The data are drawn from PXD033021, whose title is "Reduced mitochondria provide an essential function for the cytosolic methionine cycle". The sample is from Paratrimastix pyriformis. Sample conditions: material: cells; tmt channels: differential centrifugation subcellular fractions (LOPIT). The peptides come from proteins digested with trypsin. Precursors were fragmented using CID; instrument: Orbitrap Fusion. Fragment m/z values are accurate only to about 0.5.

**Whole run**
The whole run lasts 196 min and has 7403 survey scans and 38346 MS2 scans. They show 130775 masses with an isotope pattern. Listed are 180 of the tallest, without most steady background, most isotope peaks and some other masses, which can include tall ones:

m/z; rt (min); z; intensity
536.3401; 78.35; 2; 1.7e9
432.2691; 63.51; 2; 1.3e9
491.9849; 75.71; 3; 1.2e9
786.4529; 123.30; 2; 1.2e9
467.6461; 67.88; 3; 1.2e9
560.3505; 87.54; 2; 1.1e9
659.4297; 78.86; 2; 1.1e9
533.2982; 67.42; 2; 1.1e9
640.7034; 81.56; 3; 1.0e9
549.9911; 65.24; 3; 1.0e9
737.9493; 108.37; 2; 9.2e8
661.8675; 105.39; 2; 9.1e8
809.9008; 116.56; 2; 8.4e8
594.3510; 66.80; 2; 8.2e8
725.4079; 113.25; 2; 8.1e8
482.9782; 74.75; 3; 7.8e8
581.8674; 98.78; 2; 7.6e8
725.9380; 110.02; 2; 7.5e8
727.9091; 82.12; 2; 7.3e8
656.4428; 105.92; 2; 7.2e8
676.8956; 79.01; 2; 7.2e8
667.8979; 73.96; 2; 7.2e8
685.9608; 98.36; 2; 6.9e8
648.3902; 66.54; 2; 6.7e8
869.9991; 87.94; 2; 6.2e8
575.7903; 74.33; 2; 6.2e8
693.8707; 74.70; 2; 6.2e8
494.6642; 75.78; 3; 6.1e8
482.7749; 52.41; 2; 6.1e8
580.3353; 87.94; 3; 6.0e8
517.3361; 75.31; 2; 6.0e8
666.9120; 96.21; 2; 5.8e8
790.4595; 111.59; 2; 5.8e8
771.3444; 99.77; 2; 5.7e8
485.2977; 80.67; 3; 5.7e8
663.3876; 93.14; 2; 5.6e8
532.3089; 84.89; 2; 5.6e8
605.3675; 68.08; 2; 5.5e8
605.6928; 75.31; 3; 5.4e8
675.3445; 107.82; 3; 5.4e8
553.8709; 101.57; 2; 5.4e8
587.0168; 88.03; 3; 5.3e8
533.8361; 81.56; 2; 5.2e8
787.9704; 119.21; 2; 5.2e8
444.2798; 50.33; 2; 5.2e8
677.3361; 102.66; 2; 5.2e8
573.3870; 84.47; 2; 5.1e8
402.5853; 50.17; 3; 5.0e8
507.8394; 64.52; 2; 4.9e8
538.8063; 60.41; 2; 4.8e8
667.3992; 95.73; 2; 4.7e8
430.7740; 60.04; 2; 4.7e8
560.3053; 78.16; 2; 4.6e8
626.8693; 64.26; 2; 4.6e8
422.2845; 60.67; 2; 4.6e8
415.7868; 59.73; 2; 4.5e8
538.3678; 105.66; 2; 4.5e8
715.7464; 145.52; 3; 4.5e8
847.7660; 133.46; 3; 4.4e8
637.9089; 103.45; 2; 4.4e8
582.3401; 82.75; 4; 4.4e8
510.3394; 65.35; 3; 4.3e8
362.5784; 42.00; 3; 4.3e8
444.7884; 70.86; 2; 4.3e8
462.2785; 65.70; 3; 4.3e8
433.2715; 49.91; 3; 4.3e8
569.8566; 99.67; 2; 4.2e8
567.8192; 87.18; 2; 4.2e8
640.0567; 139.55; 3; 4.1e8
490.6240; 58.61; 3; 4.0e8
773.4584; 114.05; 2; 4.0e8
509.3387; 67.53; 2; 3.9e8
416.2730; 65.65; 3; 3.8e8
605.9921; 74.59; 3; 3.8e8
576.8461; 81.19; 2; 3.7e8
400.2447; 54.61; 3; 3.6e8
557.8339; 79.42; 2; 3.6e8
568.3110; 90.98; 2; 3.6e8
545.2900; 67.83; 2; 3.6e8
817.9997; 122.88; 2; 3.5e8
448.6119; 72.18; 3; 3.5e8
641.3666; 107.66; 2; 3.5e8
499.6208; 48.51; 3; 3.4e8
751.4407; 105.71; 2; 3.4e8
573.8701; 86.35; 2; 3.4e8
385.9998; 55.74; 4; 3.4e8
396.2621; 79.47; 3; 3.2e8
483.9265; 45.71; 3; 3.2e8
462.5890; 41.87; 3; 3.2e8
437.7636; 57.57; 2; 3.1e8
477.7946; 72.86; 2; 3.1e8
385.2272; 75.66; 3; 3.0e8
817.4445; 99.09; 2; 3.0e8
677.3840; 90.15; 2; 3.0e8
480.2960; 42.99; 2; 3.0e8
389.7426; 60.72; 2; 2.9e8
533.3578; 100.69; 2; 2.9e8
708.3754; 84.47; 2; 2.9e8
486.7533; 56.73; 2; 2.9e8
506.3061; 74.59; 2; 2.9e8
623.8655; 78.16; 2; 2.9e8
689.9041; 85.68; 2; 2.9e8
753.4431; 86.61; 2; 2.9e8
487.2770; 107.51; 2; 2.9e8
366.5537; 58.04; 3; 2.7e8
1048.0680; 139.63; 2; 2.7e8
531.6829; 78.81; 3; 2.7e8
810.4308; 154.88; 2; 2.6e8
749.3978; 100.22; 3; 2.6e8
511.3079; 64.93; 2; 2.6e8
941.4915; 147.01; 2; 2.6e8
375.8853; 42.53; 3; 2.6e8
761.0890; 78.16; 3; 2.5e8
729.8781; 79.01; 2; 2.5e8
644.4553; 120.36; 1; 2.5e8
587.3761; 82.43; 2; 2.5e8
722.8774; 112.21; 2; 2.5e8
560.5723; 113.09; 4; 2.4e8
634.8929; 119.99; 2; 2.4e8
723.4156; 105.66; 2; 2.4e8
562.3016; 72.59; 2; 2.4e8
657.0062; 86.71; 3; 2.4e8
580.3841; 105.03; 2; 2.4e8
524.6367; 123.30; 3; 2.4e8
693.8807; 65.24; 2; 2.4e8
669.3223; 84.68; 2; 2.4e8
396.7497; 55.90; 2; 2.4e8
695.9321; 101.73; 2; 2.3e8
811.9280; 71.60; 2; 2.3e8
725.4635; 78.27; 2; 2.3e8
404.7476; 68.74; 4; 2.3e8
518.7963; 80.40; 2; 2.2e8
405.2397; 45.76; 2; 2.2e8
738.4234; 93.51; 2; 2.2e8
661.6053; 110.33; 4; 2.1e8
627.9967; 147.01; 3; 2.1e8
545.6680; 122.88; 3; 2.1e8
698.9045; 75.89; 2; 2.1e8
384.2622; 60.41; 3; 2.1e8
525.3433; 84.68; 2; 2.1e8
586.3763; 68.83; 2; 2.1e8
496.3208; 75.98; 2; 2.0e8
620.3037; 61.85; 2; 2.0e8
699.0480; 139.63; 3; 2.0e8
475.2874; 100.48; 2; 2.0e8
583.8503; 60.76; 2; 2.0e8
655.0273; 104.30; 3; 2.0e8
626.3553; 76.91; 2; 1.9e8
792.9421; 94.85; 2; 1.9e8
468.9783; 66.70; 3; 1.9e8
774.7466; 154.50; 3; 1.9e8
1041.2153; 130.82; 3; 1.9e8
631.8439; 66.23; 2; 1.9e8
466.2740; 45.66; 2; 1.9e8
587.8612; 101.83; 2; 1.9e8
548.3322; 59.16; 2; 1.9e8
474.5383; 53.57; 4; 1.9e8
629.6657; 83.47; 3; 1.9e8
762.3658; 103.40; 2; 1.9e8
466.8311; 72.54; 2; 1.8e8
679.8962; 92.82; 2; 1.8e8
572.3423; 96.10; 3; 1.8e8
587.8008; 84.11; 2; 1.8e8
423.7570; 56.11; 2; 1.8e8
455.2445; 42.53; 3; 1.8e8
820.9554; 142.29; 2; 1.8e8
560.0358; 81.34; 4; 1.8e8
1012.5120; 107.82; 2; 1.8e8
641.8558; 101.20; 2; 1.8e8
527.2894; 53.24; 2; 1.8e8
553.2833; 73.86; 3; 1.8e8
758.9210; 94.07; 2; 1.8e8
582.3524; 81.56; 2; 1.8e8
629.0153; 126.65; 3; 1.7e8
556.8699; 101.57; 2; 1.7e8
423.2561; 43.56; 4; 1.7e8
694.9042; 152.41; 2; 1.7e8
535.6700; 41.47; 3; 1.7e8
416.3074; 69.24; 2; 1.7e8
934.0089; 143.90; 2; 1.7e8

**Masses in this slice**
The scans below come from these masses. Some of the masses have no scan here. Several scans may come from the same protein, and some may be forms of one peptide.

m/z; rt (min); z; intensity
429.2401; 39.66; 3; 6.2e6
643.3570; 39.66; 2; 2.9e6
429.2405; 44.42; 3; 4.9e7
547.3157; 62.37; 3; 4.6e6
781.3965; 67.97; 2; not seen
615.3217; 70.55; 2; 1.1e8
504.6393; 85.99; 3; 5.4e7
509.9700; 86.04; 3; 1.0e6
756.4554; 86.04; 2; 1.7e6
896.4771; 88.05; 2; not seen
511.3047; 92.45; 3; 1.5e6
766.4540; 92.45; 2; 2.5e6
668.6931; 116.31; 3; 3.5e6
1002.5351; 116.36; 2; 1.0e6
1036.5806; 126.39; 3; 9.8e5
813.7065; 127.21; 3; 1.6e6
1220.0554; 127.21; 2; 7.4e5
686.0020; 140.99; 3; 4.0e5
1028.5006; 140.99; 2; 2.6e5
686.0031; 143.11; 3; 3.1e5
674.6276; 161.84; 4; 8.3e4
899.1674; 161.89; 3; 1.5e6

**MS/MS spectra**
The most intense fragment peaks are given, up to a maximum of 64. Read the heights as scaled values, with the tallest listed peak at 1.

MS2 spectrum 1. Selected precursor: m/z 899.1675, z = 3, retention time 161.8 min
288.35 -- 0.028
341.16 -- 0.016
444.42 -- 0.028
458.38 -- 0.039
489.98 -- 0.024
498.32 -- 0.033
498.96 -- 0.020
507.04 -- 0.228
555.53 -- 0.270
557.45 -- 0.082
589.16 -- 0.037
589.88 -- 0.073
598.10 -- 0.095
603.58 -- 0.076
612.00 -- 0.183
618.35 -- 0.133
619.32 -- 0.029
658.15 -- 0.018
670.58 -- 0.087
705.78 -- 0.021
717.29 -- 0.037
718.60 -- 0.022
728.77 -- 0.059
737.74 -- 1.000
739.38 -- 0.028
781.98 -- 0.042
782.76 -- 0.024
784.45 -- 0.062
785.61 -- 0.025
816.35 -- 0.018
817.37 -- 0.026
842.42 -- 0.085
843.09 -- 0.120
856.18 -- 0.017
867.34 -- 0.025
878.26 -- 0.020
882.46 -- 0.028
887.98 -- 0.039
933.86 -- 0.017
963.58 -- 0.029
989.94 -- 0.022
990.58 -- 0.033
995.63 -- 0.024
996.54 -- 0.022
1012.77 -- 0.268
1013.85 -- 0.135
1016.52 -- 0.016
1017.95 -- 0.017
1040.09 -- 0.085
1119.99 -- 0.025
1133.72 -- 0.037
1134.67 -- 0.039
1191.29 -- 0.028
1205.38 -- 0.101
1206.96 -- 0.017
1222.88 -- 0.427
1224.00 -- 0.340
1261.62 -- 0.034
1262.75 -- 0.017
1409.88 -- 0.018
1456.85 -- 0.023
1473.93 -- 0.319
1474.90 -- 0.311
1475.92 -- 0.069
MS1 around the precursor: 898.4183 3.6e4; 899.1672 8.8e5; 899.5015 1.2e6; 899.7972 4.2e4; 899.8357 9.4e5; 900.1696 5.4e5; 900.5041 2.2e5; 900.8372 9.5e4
Fragment annotation: y2 at 288.35, y4 at 458.38, y5 at 618.35, y8 at 963.58, y10 at 1133.72, y13 at 1473.93, y13 2+ at 737.74, y15 2+ at 842.42, b2 at 444.42, b3 at 557.45, b4 at 670.58, b5 at 784.45, b7 at 1012.77, b7 2+ at 507.04, b8 2+ at 555.53, b9 at 1222.88, b9 2+ at 612.00, b12 2+ at 781.98, b14 2+ at 867.34, b18 2+ at 1119.99, y13-NH3 at 1456.85, b7-NH3 at 995.63, y5 M+1 at 619.32, b5 M+1 at 785.61, b9 M+1 at 1224.00, y13 M+1 at 1474.90
ID: [TMT6plex]-TLLLNNNPIPNEGIM[Oxidation]VVC[Carbamidomethyl]GLLR, 0.99

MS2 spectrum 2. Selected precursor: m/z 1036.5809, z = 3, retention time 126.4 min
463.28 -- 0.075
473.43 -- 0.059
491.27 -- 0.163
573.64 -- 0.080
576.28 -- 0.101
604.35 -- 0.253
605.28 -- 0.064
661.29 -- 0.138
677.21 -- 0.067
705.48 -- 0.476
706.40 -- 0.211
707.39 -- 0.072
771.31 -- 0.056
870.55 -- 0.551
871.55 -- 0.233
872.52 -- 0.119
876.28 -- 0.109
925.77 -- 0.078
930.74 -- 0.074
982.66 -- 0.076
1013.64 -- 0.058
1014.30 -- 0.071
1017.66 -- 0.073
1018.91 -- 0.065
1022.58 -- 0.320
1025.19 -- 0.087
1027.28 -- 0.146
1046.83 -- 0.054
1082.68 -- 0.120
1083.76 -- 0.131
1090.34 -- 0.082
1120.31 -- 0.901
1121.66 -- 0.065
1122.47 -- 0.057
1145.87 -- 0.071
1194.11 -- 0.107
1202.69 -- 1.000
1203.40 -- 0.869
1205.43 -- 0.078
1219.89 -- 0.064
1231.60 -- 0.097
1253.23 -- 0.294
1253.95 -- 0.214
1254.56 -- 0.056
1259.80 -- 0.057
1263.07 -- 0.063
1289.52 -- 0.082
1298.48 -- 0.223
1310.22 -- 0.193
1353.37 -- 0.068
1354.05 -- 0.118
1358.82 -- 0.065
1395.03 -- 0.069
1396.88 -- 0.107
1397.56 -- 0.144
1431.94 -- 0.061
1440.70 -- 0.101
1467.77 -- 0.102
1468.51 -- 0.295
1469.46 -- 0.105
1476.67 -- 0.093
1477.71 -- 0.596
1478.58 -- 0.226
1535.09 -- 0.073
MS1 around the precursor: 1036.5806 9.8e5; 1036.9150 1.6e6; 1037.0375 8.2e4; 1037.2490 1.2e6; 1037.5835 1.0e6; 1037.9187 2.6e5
Fragment annotation: y8 at 870.55, y10 at 1082.68, y18 2+ at 925.77, b3 at 491.27, b4 at 604.35, b5 at 705.48, b19 2+ at 1013.64, b28 2+ at 1467.77, a3 at 463.28, y17 2+ or b17-H2O 2+ at 876.28, b4 M+1 at 605.28, b5 M+1 at 706.40, y8 M+1 at 871.55
ID: [TMT6plex]-SSSLTPQSGAIVGGLLATRPDVVSAPIER, 0.90

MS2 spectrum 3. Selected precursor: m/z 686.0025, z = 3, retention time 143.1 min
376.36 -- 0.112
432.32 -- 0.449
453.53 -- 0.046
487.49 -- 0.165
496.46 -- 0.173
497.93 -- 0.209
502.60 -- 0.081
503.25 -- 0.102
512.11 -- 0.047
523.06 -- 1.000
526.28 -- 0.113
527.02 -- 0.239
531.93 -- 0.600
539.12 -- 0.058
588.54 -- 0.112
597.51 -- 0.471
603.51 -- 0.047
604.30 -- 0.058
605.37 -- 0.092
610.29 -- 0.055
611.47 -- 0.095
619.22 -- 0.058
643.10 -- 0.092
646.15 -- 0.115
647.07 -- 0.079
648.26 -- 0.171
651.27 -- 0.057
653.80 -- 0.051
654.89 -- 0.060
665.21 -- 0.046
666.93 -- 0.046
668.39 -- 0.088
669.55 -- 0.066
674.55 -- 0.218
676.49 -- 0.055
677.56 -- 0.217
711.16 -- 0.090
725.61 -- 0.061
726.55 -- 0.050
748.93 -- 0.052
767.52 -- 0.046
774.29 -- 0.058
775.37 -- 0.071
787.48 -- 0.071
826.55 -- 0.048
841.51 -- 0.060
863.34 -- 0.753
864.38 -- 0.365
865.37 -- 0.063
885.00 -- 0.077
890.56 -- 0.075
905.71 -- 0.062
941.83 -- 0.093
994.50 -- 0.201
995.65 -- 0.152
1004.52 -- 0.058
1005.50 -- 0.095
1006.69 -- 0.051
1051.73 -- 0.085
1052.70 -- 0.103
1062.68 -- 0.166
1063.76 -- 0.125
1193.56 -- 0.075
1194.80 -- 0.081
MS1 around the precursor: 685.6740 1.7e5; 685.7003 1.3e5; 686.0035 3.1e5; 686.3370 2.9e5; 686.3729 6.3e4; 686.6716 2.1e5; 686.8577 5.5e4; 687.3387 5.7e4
Fragment annotation: y5 at 651.27, y7 at 863.34, y7 2+ at 432.32, y8 at 994.50, y8 2+ at 497.93, b3 at 605.37, b6 at 890.56, b7 2+ at 496.46, b8 at 1062.68, b8 2+ at 531.93, b9 at 1193.56, b9 2+ at 597.51, b10 2+ at 646.15, b13 2+ at 841.51, b15 2+ at 941.83, b8-H2O 2+ at 523.06, b9-H2O 2+ at 588.54, y7 M+1 at 864.38, y8 M+1 at 995.65, b8 M+1 at 1063.76
ID: [TMT6plex]-FLDLGDTAMPN[Deamidated]EFAER, 0.70; alternatively another sequence or form, 0.30

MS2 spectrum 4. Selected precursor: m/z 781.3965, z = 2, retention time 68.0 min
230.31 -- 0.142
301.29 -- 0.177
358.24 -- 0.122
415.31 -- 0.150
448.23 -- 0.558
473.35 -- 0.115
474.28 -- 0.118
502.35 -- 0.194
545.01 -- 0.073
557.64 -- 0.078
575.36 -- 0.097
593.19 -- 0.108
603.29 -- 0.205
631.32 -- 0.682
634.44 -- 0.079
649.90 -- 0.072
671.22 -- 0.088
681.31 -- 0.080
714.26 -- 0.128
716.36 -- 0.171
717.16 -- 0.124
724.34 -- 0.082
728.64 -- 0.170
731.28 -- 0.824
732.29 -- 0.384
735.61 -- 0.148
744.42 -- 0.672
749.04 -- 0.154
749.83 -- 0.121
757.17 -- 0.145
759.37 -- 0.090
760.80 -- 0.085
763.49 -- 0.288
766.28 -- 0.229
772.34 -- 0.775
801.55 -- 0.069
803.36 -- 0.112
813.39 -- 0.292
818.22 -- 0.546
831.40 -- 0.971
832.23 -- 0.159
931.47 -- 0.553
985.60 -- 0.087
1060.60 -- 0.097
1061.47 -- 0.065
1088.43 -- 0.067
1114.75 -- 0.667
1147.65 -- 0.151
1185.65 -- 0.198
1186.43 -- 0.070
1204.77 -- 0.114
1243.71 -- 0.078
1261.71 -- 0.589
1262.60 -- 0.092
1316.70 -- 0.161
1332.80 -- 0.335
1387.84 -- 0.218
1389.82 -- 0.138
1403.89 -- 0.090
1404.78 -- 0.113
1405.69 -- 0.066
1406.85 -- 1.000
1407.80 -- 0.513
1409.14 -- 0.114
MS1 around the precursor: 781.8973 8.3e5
Fragment annotation: y4 at 448.23, y6 at 634.44, y7 at 731.28, y8 at 818.22, y9 at 931.47, y10 at 1060.60, y11 at 1147.65, y13 at 1261.71, b1 at 301.29, b2 at 358.24, b3 at 415.31, b4 at 502.35, b5 at 631.32, b6 at 744.42, b7 at 831.40, b9 at 985.60, b10 at 1114.75, b11 at 1185.65, b12 at 1316.70, b13 at 1387.84, y13-H2O at 1243.71, b7-H2O at 813.39, a4 at 474.28, a6 at 716.36, p-H2O 2+ at 772.34, y7 M+1 at 732.29, b7 M+1 at 832.23, y10 M+1 at 1061.47, y13 M+1 at 1262.60
ID: [TMT6plex]-AGGSQ[Deamidated]LSPGEAMAR, 0.99

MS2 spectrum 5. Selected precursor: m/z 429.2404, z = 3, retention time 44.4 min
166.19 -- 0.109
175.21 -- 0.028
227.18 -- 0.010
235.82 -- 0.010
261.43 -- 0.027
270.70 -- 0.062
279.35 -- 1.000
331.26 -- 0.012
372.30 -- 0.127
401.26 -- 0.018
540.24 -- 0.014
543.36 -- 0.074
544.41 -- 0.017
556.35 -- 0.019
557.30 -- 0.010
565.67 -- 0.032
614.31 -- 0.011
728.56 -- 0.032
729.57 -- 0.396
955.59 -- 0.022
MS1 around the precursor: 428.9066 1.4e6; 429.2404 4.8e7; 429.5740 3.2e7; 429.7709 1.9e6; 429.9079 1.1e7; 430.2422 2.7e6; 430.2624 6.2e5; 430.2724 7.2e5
Fragment annotation: y1 at 175.21, y2 at 331.26, y2 2+ at 166.19, y4 2+ at 279.35, y6 2+ at 372.30, b3 at 543.36, b5 at 729.57, b7 at 955.59, b3 M+1 at 544.41
ID: [TMT6plex]-LAEADPERR, 0.99

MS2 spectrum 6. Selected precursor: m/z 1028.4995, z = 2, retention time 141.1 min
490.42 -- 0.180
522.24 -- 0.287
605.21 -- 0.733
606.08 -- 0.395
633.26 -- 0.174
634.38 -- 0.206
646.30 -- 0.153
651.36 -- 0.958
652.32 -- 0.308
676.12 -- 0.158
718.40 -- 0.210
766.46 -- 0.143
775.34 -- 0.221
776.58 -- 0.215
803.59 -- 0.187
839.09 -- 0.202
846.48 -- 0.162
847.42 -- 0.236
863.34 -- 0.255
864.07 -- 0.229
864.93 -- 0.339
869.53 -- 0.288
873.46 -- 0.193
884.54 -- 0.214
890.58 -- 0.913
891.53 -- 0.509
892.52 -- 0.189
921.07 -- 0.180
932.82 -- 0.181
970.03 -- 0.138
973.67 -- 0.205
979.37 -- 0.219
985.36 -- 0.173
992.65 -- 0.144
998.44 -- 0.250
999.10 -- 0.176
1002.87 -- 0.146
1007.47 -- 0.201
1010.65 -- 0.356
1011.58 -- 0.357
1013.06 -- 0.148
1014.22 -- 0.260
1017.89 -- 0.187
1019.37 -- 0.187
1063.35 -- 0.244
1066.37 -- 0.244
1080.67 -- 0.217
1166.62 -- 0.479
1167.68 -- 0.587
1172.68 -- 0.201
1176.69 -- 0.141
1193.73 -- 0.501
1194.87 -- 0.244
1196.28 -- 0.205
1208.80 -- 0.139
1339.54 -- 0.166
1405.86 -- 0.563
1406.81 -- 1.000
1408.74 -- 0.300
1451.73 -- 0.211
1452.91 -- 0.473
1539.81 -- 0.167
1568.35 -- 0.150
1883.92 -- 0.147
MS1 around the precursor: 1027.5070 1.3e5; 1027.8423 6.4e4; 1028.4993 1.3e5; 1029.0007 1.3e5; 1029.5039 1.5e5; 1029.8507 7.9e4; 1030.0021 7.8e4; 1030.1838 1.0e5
Fragment annotation: y4 at 522.24, y5 at 651.36, y6 at 766.46, y7 at 863.34, y10 at 1166.62, y13 at 1451.73, b2 at 490.42, b3 at 605.21, b4 at 718.40, b5 at 775.34, b6 at 890.58, b9 at 1193.73, b11 at 1405.86, y5-NH3 at 634.38, y7-NH3 at 846.48, b7-H2O at 973.67, p-H2O 2+ at 1019.37, y5 M+1 at 652.32, b6 M+1 at 891.53, b9 M+1 at 1194.87
ID: [TMT6plex]-FLDLGDTAMPN[Deamidated]EFAER, 0.99

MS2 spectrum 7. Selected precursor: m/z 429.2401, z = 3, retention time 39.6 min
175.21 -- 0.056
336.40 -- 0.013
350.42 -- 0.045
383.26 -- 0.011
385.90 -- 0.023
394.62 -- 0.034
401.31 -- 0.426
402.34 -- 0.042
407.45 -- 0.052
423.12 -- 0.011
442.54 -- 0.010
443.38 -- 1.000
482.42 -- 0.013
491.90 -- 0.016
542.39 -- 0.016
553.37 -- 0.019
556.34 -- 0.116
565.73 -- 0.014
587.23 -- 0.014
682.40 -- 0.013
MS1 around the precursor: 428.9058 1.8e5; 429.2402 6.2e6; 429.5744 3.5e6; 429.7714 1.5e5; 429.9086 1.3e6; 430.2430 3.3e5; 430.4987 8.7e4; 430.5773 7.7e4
Fragment annotation: y1 at 175.21, y3 at 401.31, y7 2+ at 394.62, b6 2+ at 443.38, b8 2+ at 556.34, y3 M+1 at 402.34
ID: [TMT6plex]-RLAEADPER, 0.99

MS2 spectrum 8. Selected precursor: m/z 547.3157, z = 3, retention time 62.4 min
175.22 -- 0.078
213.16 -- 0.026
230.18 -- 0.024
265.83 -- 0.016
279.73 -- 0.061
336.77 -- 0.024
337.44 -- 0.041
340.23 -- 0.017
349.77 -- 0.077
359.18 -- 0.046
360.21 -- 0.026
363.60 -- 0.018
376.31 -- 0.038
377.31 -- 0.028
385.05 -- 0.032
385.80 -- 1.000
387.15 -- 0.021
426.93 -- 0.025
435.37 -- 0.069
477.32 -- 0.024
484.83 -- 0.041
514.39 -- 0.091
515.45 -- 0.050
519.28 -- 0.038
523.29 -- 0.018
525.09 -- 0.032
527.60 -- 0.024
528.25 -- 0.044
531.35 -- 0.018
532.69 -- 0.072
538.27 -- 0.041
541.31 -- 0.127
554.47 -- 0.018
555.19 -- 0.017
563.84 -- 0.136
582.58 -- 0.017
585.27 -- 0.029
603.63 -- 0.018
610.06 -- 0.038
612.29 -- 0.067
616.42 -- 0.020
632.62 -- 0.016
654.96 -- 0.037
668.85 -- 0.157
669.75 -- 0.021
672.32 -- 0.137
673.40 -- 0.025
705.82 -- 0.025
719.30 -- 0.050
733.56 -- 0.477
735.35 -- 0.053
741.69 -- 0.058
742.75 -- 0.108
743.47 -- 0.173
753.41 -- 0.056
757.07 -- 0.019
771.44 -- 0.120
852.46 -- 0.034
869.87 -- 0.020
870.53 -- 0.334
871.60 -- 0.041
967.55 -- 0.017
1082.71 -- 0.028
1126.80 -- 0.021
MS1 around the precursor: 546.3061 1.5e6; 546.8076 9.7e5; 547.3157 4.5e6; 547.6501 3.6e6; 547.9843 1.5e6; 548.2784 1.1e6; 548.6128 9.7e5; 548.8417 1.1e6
Compared with scan 2, the neutral mass is about 1467.80 Da lighter. Shared peaks include scan 2's y8 and y10. Shifted by that mass, divided by the ion's charge: scan 2's b19 2+ to 279.73 (b3 2+ here), b28 2+ to 733.56 (b12 2+ here).
Fragment annotation: y1 at 175.22, y4 at 514.39, y5 at 585.27, y6 at 672.32, y6 2+ at 336.77, y7 at 771.44, y8 at 870.53, y10 at 1082.71, b3 2+ at 279.73, b5 2+ at 385.80, b6 2+ at 435.37, b8 2+ at 528.25, b9 at 1126.80, b9 2+ at 563.84, b10 2+ at 612.29, b11 2+ at 668.85, b12 2+ at 733.56, y6 M+1 at 673.40, y8 M+1 at 871.60
ID: [TMT6plex]-ATRPDVVSAPIER, 0.99

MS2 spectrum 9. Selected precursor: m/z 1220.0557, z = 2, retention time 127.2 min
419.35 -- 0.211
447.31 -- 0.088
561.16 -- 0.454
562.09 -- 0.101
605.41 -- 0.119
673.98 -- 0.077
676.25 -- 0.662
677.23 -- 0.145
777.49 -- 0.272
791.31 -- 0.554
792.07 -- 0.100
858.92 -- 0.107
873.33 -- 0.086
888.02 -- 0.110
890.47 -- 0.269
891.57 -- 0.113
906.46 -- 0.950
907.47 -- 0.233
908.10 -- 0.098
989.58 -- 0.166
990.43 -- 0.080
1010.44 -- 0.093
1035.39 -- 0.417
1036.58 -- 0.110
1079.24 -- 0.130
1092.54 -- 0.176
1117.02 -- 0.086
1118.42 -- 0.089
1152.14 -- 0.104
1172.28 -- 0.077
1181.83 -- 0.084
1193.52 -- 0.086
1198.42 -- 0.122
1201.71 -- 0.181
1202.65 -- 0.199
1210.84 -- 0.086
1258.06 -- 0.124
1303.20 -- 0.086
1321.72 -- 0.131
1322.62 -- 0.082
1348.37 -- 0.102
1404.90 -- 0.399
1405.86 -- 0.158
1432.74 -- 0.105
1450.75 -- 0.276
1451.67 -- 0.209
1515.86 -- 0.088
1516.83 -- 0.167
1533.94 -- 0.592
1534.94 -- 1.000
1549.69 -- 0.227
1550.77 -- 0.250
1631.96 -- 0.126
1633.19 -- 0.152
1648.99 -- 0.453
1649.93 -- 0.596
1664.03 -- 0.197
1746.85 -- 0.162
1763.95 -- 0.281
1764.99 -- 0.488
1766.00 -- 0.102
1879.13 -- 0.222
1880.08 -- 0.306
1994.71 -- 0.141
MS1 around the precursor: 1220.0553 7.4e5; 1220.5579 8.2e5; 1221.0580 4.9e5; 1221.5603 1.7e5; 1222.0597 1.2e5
Fragment annotation: y3 at 419.35, y5 at 605.41, y7 at 777.49, y8 at 890.47, y9 at 989.58, y12 2+ at 673.98, y13 at 1404.90, y14 at 1533.94, y15 at 1648.99, y17 at 1879.13, b3 at 561.16, b5 at 791.31, b6 at 906.46, b7 at 1035.39, b8 at 1092.54, b9 at 1193.52, b10 at 1321.72, b11 at 1450.75, b12 at 1549.69, y14-H2O at 1515.86, y14-NH3 at 1516.83, b11-H2O at 1432.74, b4 or y6 at 676.25, b14-NH3 or y16-NH3 at 1746.85, y16 or b14 at 1763.95, b3 M+1 at 562.09, y8 M+1 at 891.57, b6 M+1 at 907.47, y9 M+1 at 990.43, b7 M+1 at 1036.58, b10 M+1 at 1322.62, y13 M+1 at 1405.86, b11 M+1 at 1451.67, b12 M+1 at 1550.77, y17 M+1 at 1880.08
ID: [TMT6plex]-SEDDDDEGTQEVLTAADMLR, 0.99

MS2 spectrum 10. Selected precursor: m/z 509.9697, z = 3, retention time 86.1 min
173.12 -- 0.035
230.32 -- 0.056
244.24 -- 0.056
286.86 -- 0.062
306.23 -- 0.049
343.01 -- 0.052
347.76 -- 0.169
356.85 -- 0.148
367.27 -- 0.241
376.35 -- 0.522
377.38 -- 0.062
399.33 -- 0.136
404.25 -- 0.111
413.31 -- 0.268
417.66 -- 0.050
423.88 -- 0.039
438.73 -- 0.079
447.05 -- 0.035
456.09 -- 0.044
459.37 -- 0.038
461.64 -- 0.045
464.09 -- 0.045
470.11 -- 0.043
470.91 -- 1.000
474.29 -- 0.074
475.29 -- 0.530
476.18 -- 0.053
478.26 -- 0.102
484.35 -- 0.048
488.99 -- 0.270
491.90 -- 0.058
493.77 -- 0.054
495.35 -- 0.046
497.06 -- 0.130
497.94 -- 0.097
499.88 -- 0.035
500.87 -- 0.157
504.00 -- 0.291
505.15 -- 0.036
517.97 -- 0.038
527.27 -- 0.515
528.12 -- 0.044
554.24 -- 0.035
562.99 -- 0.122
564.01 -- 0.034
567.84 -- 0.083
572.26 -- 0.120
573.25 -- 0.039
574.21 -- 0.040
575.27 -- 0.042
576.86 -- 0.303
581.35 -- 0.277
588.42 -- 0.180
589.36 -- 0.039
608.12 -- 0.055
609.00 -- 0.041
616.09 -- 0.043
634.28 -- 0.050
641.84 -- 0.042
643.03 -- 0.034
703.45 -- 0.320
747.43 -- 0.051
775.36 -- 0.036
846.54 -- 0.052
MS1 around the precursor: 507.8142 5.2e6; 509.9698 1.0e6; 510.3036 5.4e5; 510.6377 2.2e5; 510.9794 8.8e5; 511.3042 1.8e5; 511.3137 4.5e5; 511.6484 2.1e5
Fragment annotation: y1 at 376.35, y2 at 475.29, y3 at 588.42, y4 at 703.45, y6 2+ at 459.37, y8 2+ at 581.35, b1 at 367.27, b4 2+ at 356.85, b5 2+ at 413.31, b6 2+ at 470.91, b7 2+ at 527.27, b8 2+ at 576.86, b4-H2O 2+ at 347.76, b5-H2O 2+ at 404.25, b8-H2O 2+ at 567.84, p-H2O 3+ at 504.00, y1 M+1 at 377.38, y2 M+1 at 476.18, y3 M+1 at 589.36
ID: [TMT6plex]-HPM[Oxidation]TLDLVK[TMT6plex], 0.99

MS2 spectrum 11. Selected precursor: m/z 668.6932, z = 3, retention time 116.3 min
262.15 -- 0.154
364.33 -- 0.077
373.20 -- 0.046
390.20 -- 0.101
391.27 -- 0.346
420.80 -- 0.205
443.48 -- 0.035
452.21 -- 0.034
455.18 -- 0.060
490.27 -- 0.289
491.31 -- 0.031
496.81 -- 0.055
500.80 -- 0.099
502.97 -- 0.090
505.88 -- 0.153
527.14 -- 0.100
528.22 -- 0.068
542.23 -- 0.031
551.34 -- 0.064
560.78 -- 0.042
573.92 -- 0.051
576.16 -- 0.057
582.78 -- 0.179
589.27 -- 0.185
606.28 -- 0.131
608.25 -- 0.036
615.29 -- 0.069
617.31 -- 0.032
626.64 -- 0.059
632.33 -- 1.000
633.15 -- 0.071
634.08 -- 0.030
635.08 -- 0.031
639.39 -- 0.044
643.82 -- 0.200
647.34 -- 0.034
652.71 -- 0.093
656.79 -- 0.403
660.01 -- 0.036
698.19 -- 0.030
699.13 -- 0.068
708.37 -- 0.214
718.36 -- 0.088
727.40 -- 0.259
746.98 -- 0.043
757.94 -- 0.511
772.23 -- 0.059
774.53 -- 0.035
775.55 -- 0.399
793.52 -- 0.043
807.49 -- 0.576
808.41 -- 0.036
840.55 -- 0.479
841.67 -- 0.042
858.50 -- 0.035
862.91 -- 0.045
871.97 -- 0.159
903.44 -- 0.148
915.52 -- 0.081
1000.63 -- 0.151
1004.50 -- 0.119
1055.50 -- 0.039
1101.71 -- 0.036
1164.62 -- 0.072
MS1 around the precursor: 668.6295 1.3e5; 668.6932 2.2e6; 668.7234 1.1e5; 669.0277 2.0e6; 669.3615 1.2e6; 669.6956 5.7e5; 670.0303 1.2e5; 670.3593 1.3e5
Fragment annotation: y2 at 262.15, y3 at 391.27, y4 at 490.27, y5 at 589.27, y6 at 718.36, y7 at 775.55, y8 at 903.44, y8 2+ at 452.21, y9 at 1004.50, y9 2+ at 502.97, y10 at 1164.62, y10 2+ at 582.78, b3 at 527.14, b5 at 727.40, b6 at 840.55, b6 2+ at 420.80, b7 at 1000.63, b7 2+ at 500.80, b8 at 1101.71, b8 2+ at 551.34, b10 2+ at 643.82, b11 2+ at 708.37, b12 2+ at 757.94, b13 2+ at 807.49, b14 2+ at 871.97, b15 2+ at 915.52, y3-H2O at 373.20, b9-H2O 2+ at 606.28, y4 M+1 at 491.31, b6 M+1 at 841.67
ID: [TMT6plex]-ALIEAIC[Carbamidomethyl]TQGEVVESR, 0.99

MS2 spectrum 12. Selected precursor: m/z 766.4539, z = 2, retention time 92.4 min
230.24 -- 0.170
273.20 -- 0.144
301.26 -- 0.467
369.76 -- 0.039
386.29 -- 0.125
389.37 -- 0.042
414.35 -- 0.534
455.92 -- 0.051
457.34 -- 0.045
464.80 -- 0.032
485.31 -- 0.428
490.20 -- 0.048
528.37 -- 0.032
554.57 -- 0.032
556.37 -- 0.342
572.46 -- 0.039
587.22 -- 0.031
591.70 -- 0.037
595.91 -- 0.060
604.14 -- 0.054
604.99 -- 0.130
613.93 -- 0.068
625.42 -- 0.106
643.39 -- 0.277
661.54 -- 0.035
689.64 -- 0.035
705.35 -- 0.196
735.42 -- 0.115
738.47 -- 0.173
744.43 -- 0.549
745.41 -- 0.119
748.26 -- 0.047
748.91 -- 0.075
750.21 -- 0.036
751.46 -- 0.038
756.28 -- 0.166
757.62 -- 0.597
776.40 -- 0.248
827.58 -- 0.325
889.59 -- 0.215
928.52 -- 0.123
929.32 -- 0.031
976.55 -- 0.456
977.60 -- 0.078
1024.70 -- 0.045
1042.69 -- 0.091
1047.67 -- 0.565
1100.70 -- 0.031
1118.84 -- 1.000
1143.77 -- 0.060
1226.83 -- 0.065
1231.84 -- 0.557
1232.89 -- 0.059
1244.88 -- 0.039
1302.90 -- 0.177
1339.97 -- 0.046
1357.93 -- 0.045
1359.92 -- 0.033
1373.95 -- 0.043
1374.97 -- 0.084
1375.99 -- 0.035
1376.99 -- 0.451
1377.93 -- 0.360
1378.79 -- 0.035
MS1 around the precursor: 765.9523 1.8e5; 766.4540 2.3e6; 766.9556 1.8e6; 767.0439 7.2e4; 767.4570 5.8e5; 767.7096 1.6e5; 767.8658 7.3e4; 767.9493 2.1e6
Fragment annotation: y3 at 389.37, y4 at 490.20, y6 at 705.35, y7 at 776.40, y8 at 889.59, y9 at 976.55, y10 at 1047.67, y11 at 1118.84, y12 at 1231.84, b1 at 301.26, b2 at 414.35, b3 at 485.31, b4 at 556.37, b5 at 643.39, b6 at 756.28, b7 at 827.58, b8 at 928.52, b9 at 1042.69, b10 at 1143.77, b11 at 1244.88, b12 at 1357.93, y5-NH3 at 587.22, y11-H2O at 1100.70, b5-H2O at 625.42, b6-H2O at 738.47, b9-H2O at 1024.70, b11-H2O at 1226.83, b12-H2O at 1339.97, a1 at 273.20, a2 at 386.29, a3 at 457.34, a4 at 528.37, p-H2O 2+ at 757.62, b8 M+1 at 929.32, y9 M+1 at 977.60, y12 M+1 at 1232.89
ID: [TMT6plex]-AIAASLATNTTLR, 0.99

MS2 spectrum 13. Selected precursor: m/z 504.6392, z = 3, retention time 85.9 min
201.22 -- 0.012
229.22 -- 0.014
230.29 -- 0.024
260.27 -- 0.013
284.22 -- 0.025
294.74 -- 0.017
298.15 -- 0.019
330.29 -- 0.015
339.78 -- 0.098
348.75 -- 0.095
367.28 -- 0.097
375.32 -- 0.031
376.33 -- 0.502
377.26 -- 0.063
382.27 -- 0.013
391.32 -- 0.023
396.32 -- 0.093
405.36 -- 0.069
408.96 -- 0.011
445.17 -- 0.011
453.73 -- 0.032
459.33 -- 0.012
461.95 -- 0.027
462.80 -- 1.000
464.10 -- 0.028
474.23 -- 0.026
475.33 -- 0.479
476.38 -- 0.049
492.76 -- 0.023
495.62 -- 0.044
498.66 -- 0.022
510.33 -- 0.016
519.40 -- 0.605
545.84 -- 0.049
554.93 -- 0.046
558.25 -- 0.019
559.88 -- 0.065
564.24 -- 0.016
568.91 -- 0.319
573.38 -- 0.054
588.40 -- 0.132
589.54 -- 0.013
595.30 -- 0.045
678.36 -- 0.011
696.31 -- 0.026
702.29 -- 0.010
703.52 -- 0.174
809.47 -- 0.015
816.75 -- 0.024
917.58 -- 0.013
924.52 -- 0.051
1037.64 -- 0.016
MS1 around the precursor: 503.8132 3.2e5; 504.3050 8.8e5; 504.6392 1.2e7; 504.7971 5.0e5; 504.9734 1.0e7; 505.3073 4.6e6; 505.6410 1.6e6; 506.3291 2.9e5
Relative to scan 10, the neutral mass is about 15.99 Da lighter. Shared peaks include that scan's b1, y1, y2, y3 and y4. Shifted by that mass, divided by the ion's charge: that scan's b4 2+ to 348.75, b5 2+ to 405.36, b6 2+ to 462.80, b7 2+ to 519.40, b8 2+ to 568.91.
Fragment annotation: y1 at 376.33, y2 at 475.33, y3 at 588.40, y4 at 703.52, y6 at 917.58, y8 2+ at 573.38, b1 at 367.28, b3 at 595.30, b4 at 696.31, b4 2+ at 348.75, b5 at 809.47, b5 2+ at 405.36, b6 at 924.52, b6 2+ at 462.80, b7 2+ at 519.40, b8 2+ at 568.91, b4-H2O 2+ at 339.78, b5-H2O 2+ at 396.32, b6-H2O 2+ at 453.73, b8-H2O 2+ at 559.88, p-H2O 3+ at 498.66, y1 M+1 at 377.26, y2 M+1 at 476.38, y3 M+1 at 589.54
ID: [TMT6plex]-HPMTLDLVK[TMT6plex], 0.99

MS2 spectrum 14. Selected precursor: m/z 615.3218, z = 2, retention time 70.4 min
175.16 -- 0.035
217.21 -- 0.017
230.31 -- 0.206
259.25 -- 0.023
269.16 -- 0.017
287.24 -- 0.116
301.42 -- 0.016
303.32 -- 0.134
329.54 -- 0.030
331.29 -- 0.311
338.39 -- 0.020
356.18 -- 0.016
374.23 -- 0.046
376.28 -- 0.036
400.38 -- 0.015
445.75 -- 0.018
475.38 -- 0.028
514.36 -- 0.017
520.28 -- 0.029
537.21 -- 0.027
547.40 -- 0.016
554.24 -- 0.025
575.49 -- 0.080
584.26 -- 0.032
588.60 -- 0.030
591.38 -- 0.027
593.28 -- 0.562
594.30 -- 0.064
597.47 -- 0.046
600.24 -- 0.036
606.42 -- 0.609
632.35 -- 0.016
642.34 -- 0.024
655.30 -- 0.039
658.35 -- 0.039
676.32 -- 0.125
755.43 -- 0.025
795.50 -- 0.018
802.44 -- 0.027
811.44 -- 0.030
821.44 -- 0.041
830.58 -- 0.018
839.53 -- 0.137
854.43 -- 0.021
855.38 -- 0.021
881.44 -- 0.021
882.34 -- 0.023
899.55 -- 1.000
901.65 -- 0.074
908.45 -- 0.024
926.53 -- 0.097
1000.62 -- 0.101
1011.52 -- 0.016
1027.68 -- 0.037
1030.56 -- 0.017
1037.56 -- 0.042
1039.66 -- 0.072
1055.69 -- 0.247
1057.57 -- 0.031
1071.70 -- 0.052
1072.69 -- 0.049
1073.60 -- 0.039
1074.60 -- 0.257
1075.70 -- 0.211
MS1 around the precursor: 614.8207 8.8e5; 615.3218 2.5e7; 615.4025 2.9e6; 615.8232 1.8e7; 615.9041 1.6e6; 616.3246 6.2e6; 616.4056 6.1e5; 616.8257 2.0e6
Fragment annotation: y1 at 175.16, y4 at 554.24, y5 at 655.30, y6 at 802.44, y7 at 899.55, b1 at 331.29, b3 at 575.49, b4 at 676.32, b5 at 839.53, b6 at 926.53, b7 at 1055.69, y2-NH3 at 287.24, y3-NH3 at 374.23, y4-NH3 at 537.21, y7-H2O at 881.44, b5-H2O at 821.44, b6-H2O at 908.45, b7-H2O at 1037.56, a1 at 303.32, a2 at 400.38, a3 at 547.40, a7 at 1027.68, p-H2O 2+ at 606.42
ID: [TMT6plex]-TPFTYSER, 0.99

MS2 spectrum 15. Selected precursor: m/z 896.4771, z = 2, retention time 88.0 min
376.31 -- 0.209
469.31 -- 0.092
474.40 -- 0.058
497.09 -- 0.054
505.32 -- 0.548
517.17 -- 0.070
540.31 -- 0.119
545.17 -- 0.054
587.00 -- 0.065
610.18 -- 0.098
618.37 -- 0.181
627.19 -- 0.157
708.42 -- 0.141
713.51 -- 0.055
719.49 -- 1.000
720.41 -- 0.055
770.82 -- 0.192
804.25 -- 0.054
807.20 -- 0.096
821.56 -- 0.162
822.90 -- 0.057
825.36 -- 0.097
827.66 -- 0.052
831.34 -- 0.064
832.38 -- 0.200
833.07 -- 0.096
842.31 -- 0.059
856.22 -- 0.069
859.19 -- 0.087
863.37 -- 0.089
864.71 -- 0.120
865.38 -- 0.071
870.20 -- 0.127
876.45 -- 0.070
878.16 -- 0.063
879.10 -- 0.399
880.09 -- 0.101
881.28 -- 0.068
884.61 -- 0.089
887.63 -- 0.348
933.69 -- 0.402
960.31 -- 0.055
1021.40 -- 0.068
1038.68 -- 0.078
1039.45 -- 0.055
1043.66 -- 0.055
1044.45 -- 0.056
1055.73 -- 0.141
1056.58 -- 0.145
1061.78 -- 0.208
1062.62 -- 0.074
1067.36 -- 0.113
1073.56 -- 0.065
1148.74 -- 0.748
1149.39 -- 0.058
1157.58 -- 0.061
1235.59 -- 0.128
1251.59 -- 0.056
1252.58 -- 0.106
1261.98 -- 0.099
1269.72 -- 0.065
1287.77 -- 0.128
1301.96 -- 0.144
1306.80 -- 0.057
Fragment annotation: y1 at 376.31, y2 at 505.32, y3 at 618.37, y4 at 719.49, y5 at 832.38, y6 at 933.69, y7 at 1061.78, y8 at 1148.74, y9 at 1261.98, b8 at 859.19, b9 at 960.31, b10 at 1073.56, b12 at 1287.77, y7-H2O at 1043.66, b6-NH3 at 627.19, b7-H2O at 713.51, b8-NH3 at 842.31, b10-NH3 at 1056.58, b11-NH3 at 1157.58, b12-H2O at 1269.72, p-H2O 2+ at 887.63, y4 M+1 at 720.41, y7 M+1 at 1062.62
ID: MNGNNLSQTITIEK[TMT6plex], 0.99

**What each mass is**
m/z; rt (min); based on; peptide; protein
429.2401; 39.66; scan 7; [TMT6plex]-RLAEADPER; Ubiquitinconjugating enzyme subfamily protein (A0ABQ8UK41)
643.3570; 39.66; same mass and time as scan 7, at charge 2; [TMT6plex]-RLAEADPER; Ubiquitinconjugating enzyme subfamily protein (A0ABQ8UK41)
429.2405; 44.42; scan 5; [TMT6plex]-LAEADPERR; Ubiquitinconjugating enzyme subfamily protein (A0ABQ8UK41)
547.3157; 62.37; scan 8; [TMT6plex]-ATRPDVVSAPIER; Ubiquitinconjugating enzyme subfamily protein (A0ABQ8UK41)
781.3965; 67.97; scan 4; [TMT6plex]-AGGSQ[Deamidated]LSPGEAMAR; Ubiquitinconjugating enzyme subfamily protein (A0ABQ8UK41)
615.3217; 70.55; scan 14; [TMT6plex]-TPFTYSER; Ubiquitinconjugating enzyme subfamily protein (A0ABQ8UK41)
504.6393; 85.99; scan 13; [TMT6plex]-HPMTLDLVK[TMT6plex]; Ubiquitinconjugating enzyme subfamily protein (A0ABQ8UK41)
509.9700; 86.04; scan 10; [TMT6plex]-HPM[Oxidation]TLDLVK[TMT6plex]; Ubiquitinconjugating enzyme subfamily protein (A0ABQ8UK41)
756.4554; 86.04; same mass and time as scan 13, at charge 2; [TMT6plex]-HPMTLDLVK[TMT6plex]; Ubiquitinconjugating enzyme subfamily protein (A0ABQ8UK41)
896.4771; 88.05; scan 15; MNGNNLSQTITIEK[TMT6plex]; Ubiquitinconjugating enzyme subfamily protein (A0ABQ8UK41)
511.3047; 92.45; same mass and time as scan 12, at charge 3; [TMT6plex]-AIAASLATNTTLR; Ubiquitinconjugating enzyme subfamily protein (A0ABQ8UK41)
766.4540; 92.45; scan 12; [TMT6plex]-AIAASLATNTTLR; Ubiquitinconjugating enzyme subfamily protein (A0ABQ8UK41)
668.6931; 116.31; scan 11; [TMT6plex]-ALIEAIC[Carbamidomethyl]TQGEVVESR; Ubiquitinconjugating enzyme subfamily protein (A0ABQ8UK41)
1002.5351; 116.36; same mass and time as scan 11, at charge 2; [TMT6plex]-ALIEAIC[Carbamidomethyl]TQGEVVESR; Ubiquitinconjugating enzyme subfamily protein (A0ABQ8UK41)
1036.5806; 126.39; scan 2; [TMT6plex]-SSSLTPQSGAIVGGLLATRPDVVSAPIER; Ubiquitinconjugating enzyme subfamily protein (A0ABQ8UK41)
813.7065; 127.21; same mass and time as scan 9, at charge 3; [TMT6plex]-SEDDDDEGTQEVLTAADMLR; Ubiquitinconjugating enzyme subfamily protein (A0ABQ8UK41)
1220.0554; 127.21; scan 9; [TMT6plex]-SEDDDDEGTQEVLTAADMLR; Ubiquitinconjugating enzyme subfamily protein (A0ABQ8UK41)
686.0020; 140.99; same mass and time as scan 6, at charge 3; [TMT6plex]-FLDLGDTAMPN[Deamidated]EFAER; Ubiquitinconjugating enzyme subfamily protein (A0ABQ8UK41)
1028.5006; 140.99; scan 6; [TMT6plex]-FLDLGDTAMPN[Deamidated]EFAER; Ubiquitinconjugating enzyme subfamily protein (A0ABQ8UK41)
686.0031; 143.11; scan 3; [TMT6plex]-FLDLGDTAMPN[Deamidated]EFAER (uncertain); Ubiquitinconjugating enzyme subfamily protein (A0ABQ8UK41), if the peptide is right
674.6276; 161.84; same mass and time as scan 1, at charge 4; [TMT6plex]-TLLLNNNPIPNEGIM[Oxidation]VVC[Carbamidomethyl]GLLR; Ubiquitinconjugating enzyme subfamily protein (A0ABQ8UK41)
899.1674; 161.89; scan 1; [TMT6plex]-TLLLNNNPIPNEGIM[Oxidation]VVC[Carbamidomethyl]GLLR; Ubiquitinconjugating enzyme subfamily protein (A0ABQ8UK41)

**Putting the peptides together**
- Scans 1, 2, 4, 5, 6, 7, 8, 9, 10, 11, 12, 13, 14 and 15: 13 peptides of Ubiquitinconjugating enzyme subfamily protein (PAPYR_6789, A0ABQ8UK41). These scans cover residues 927-940, 956-963, 976-991, 1038-1051, 1058-1077, 1089-1117, 1132-1144, 1244-1259, 1300-1321 and 1325-1343 of its 1479 residues. Scan 3 may belong here too.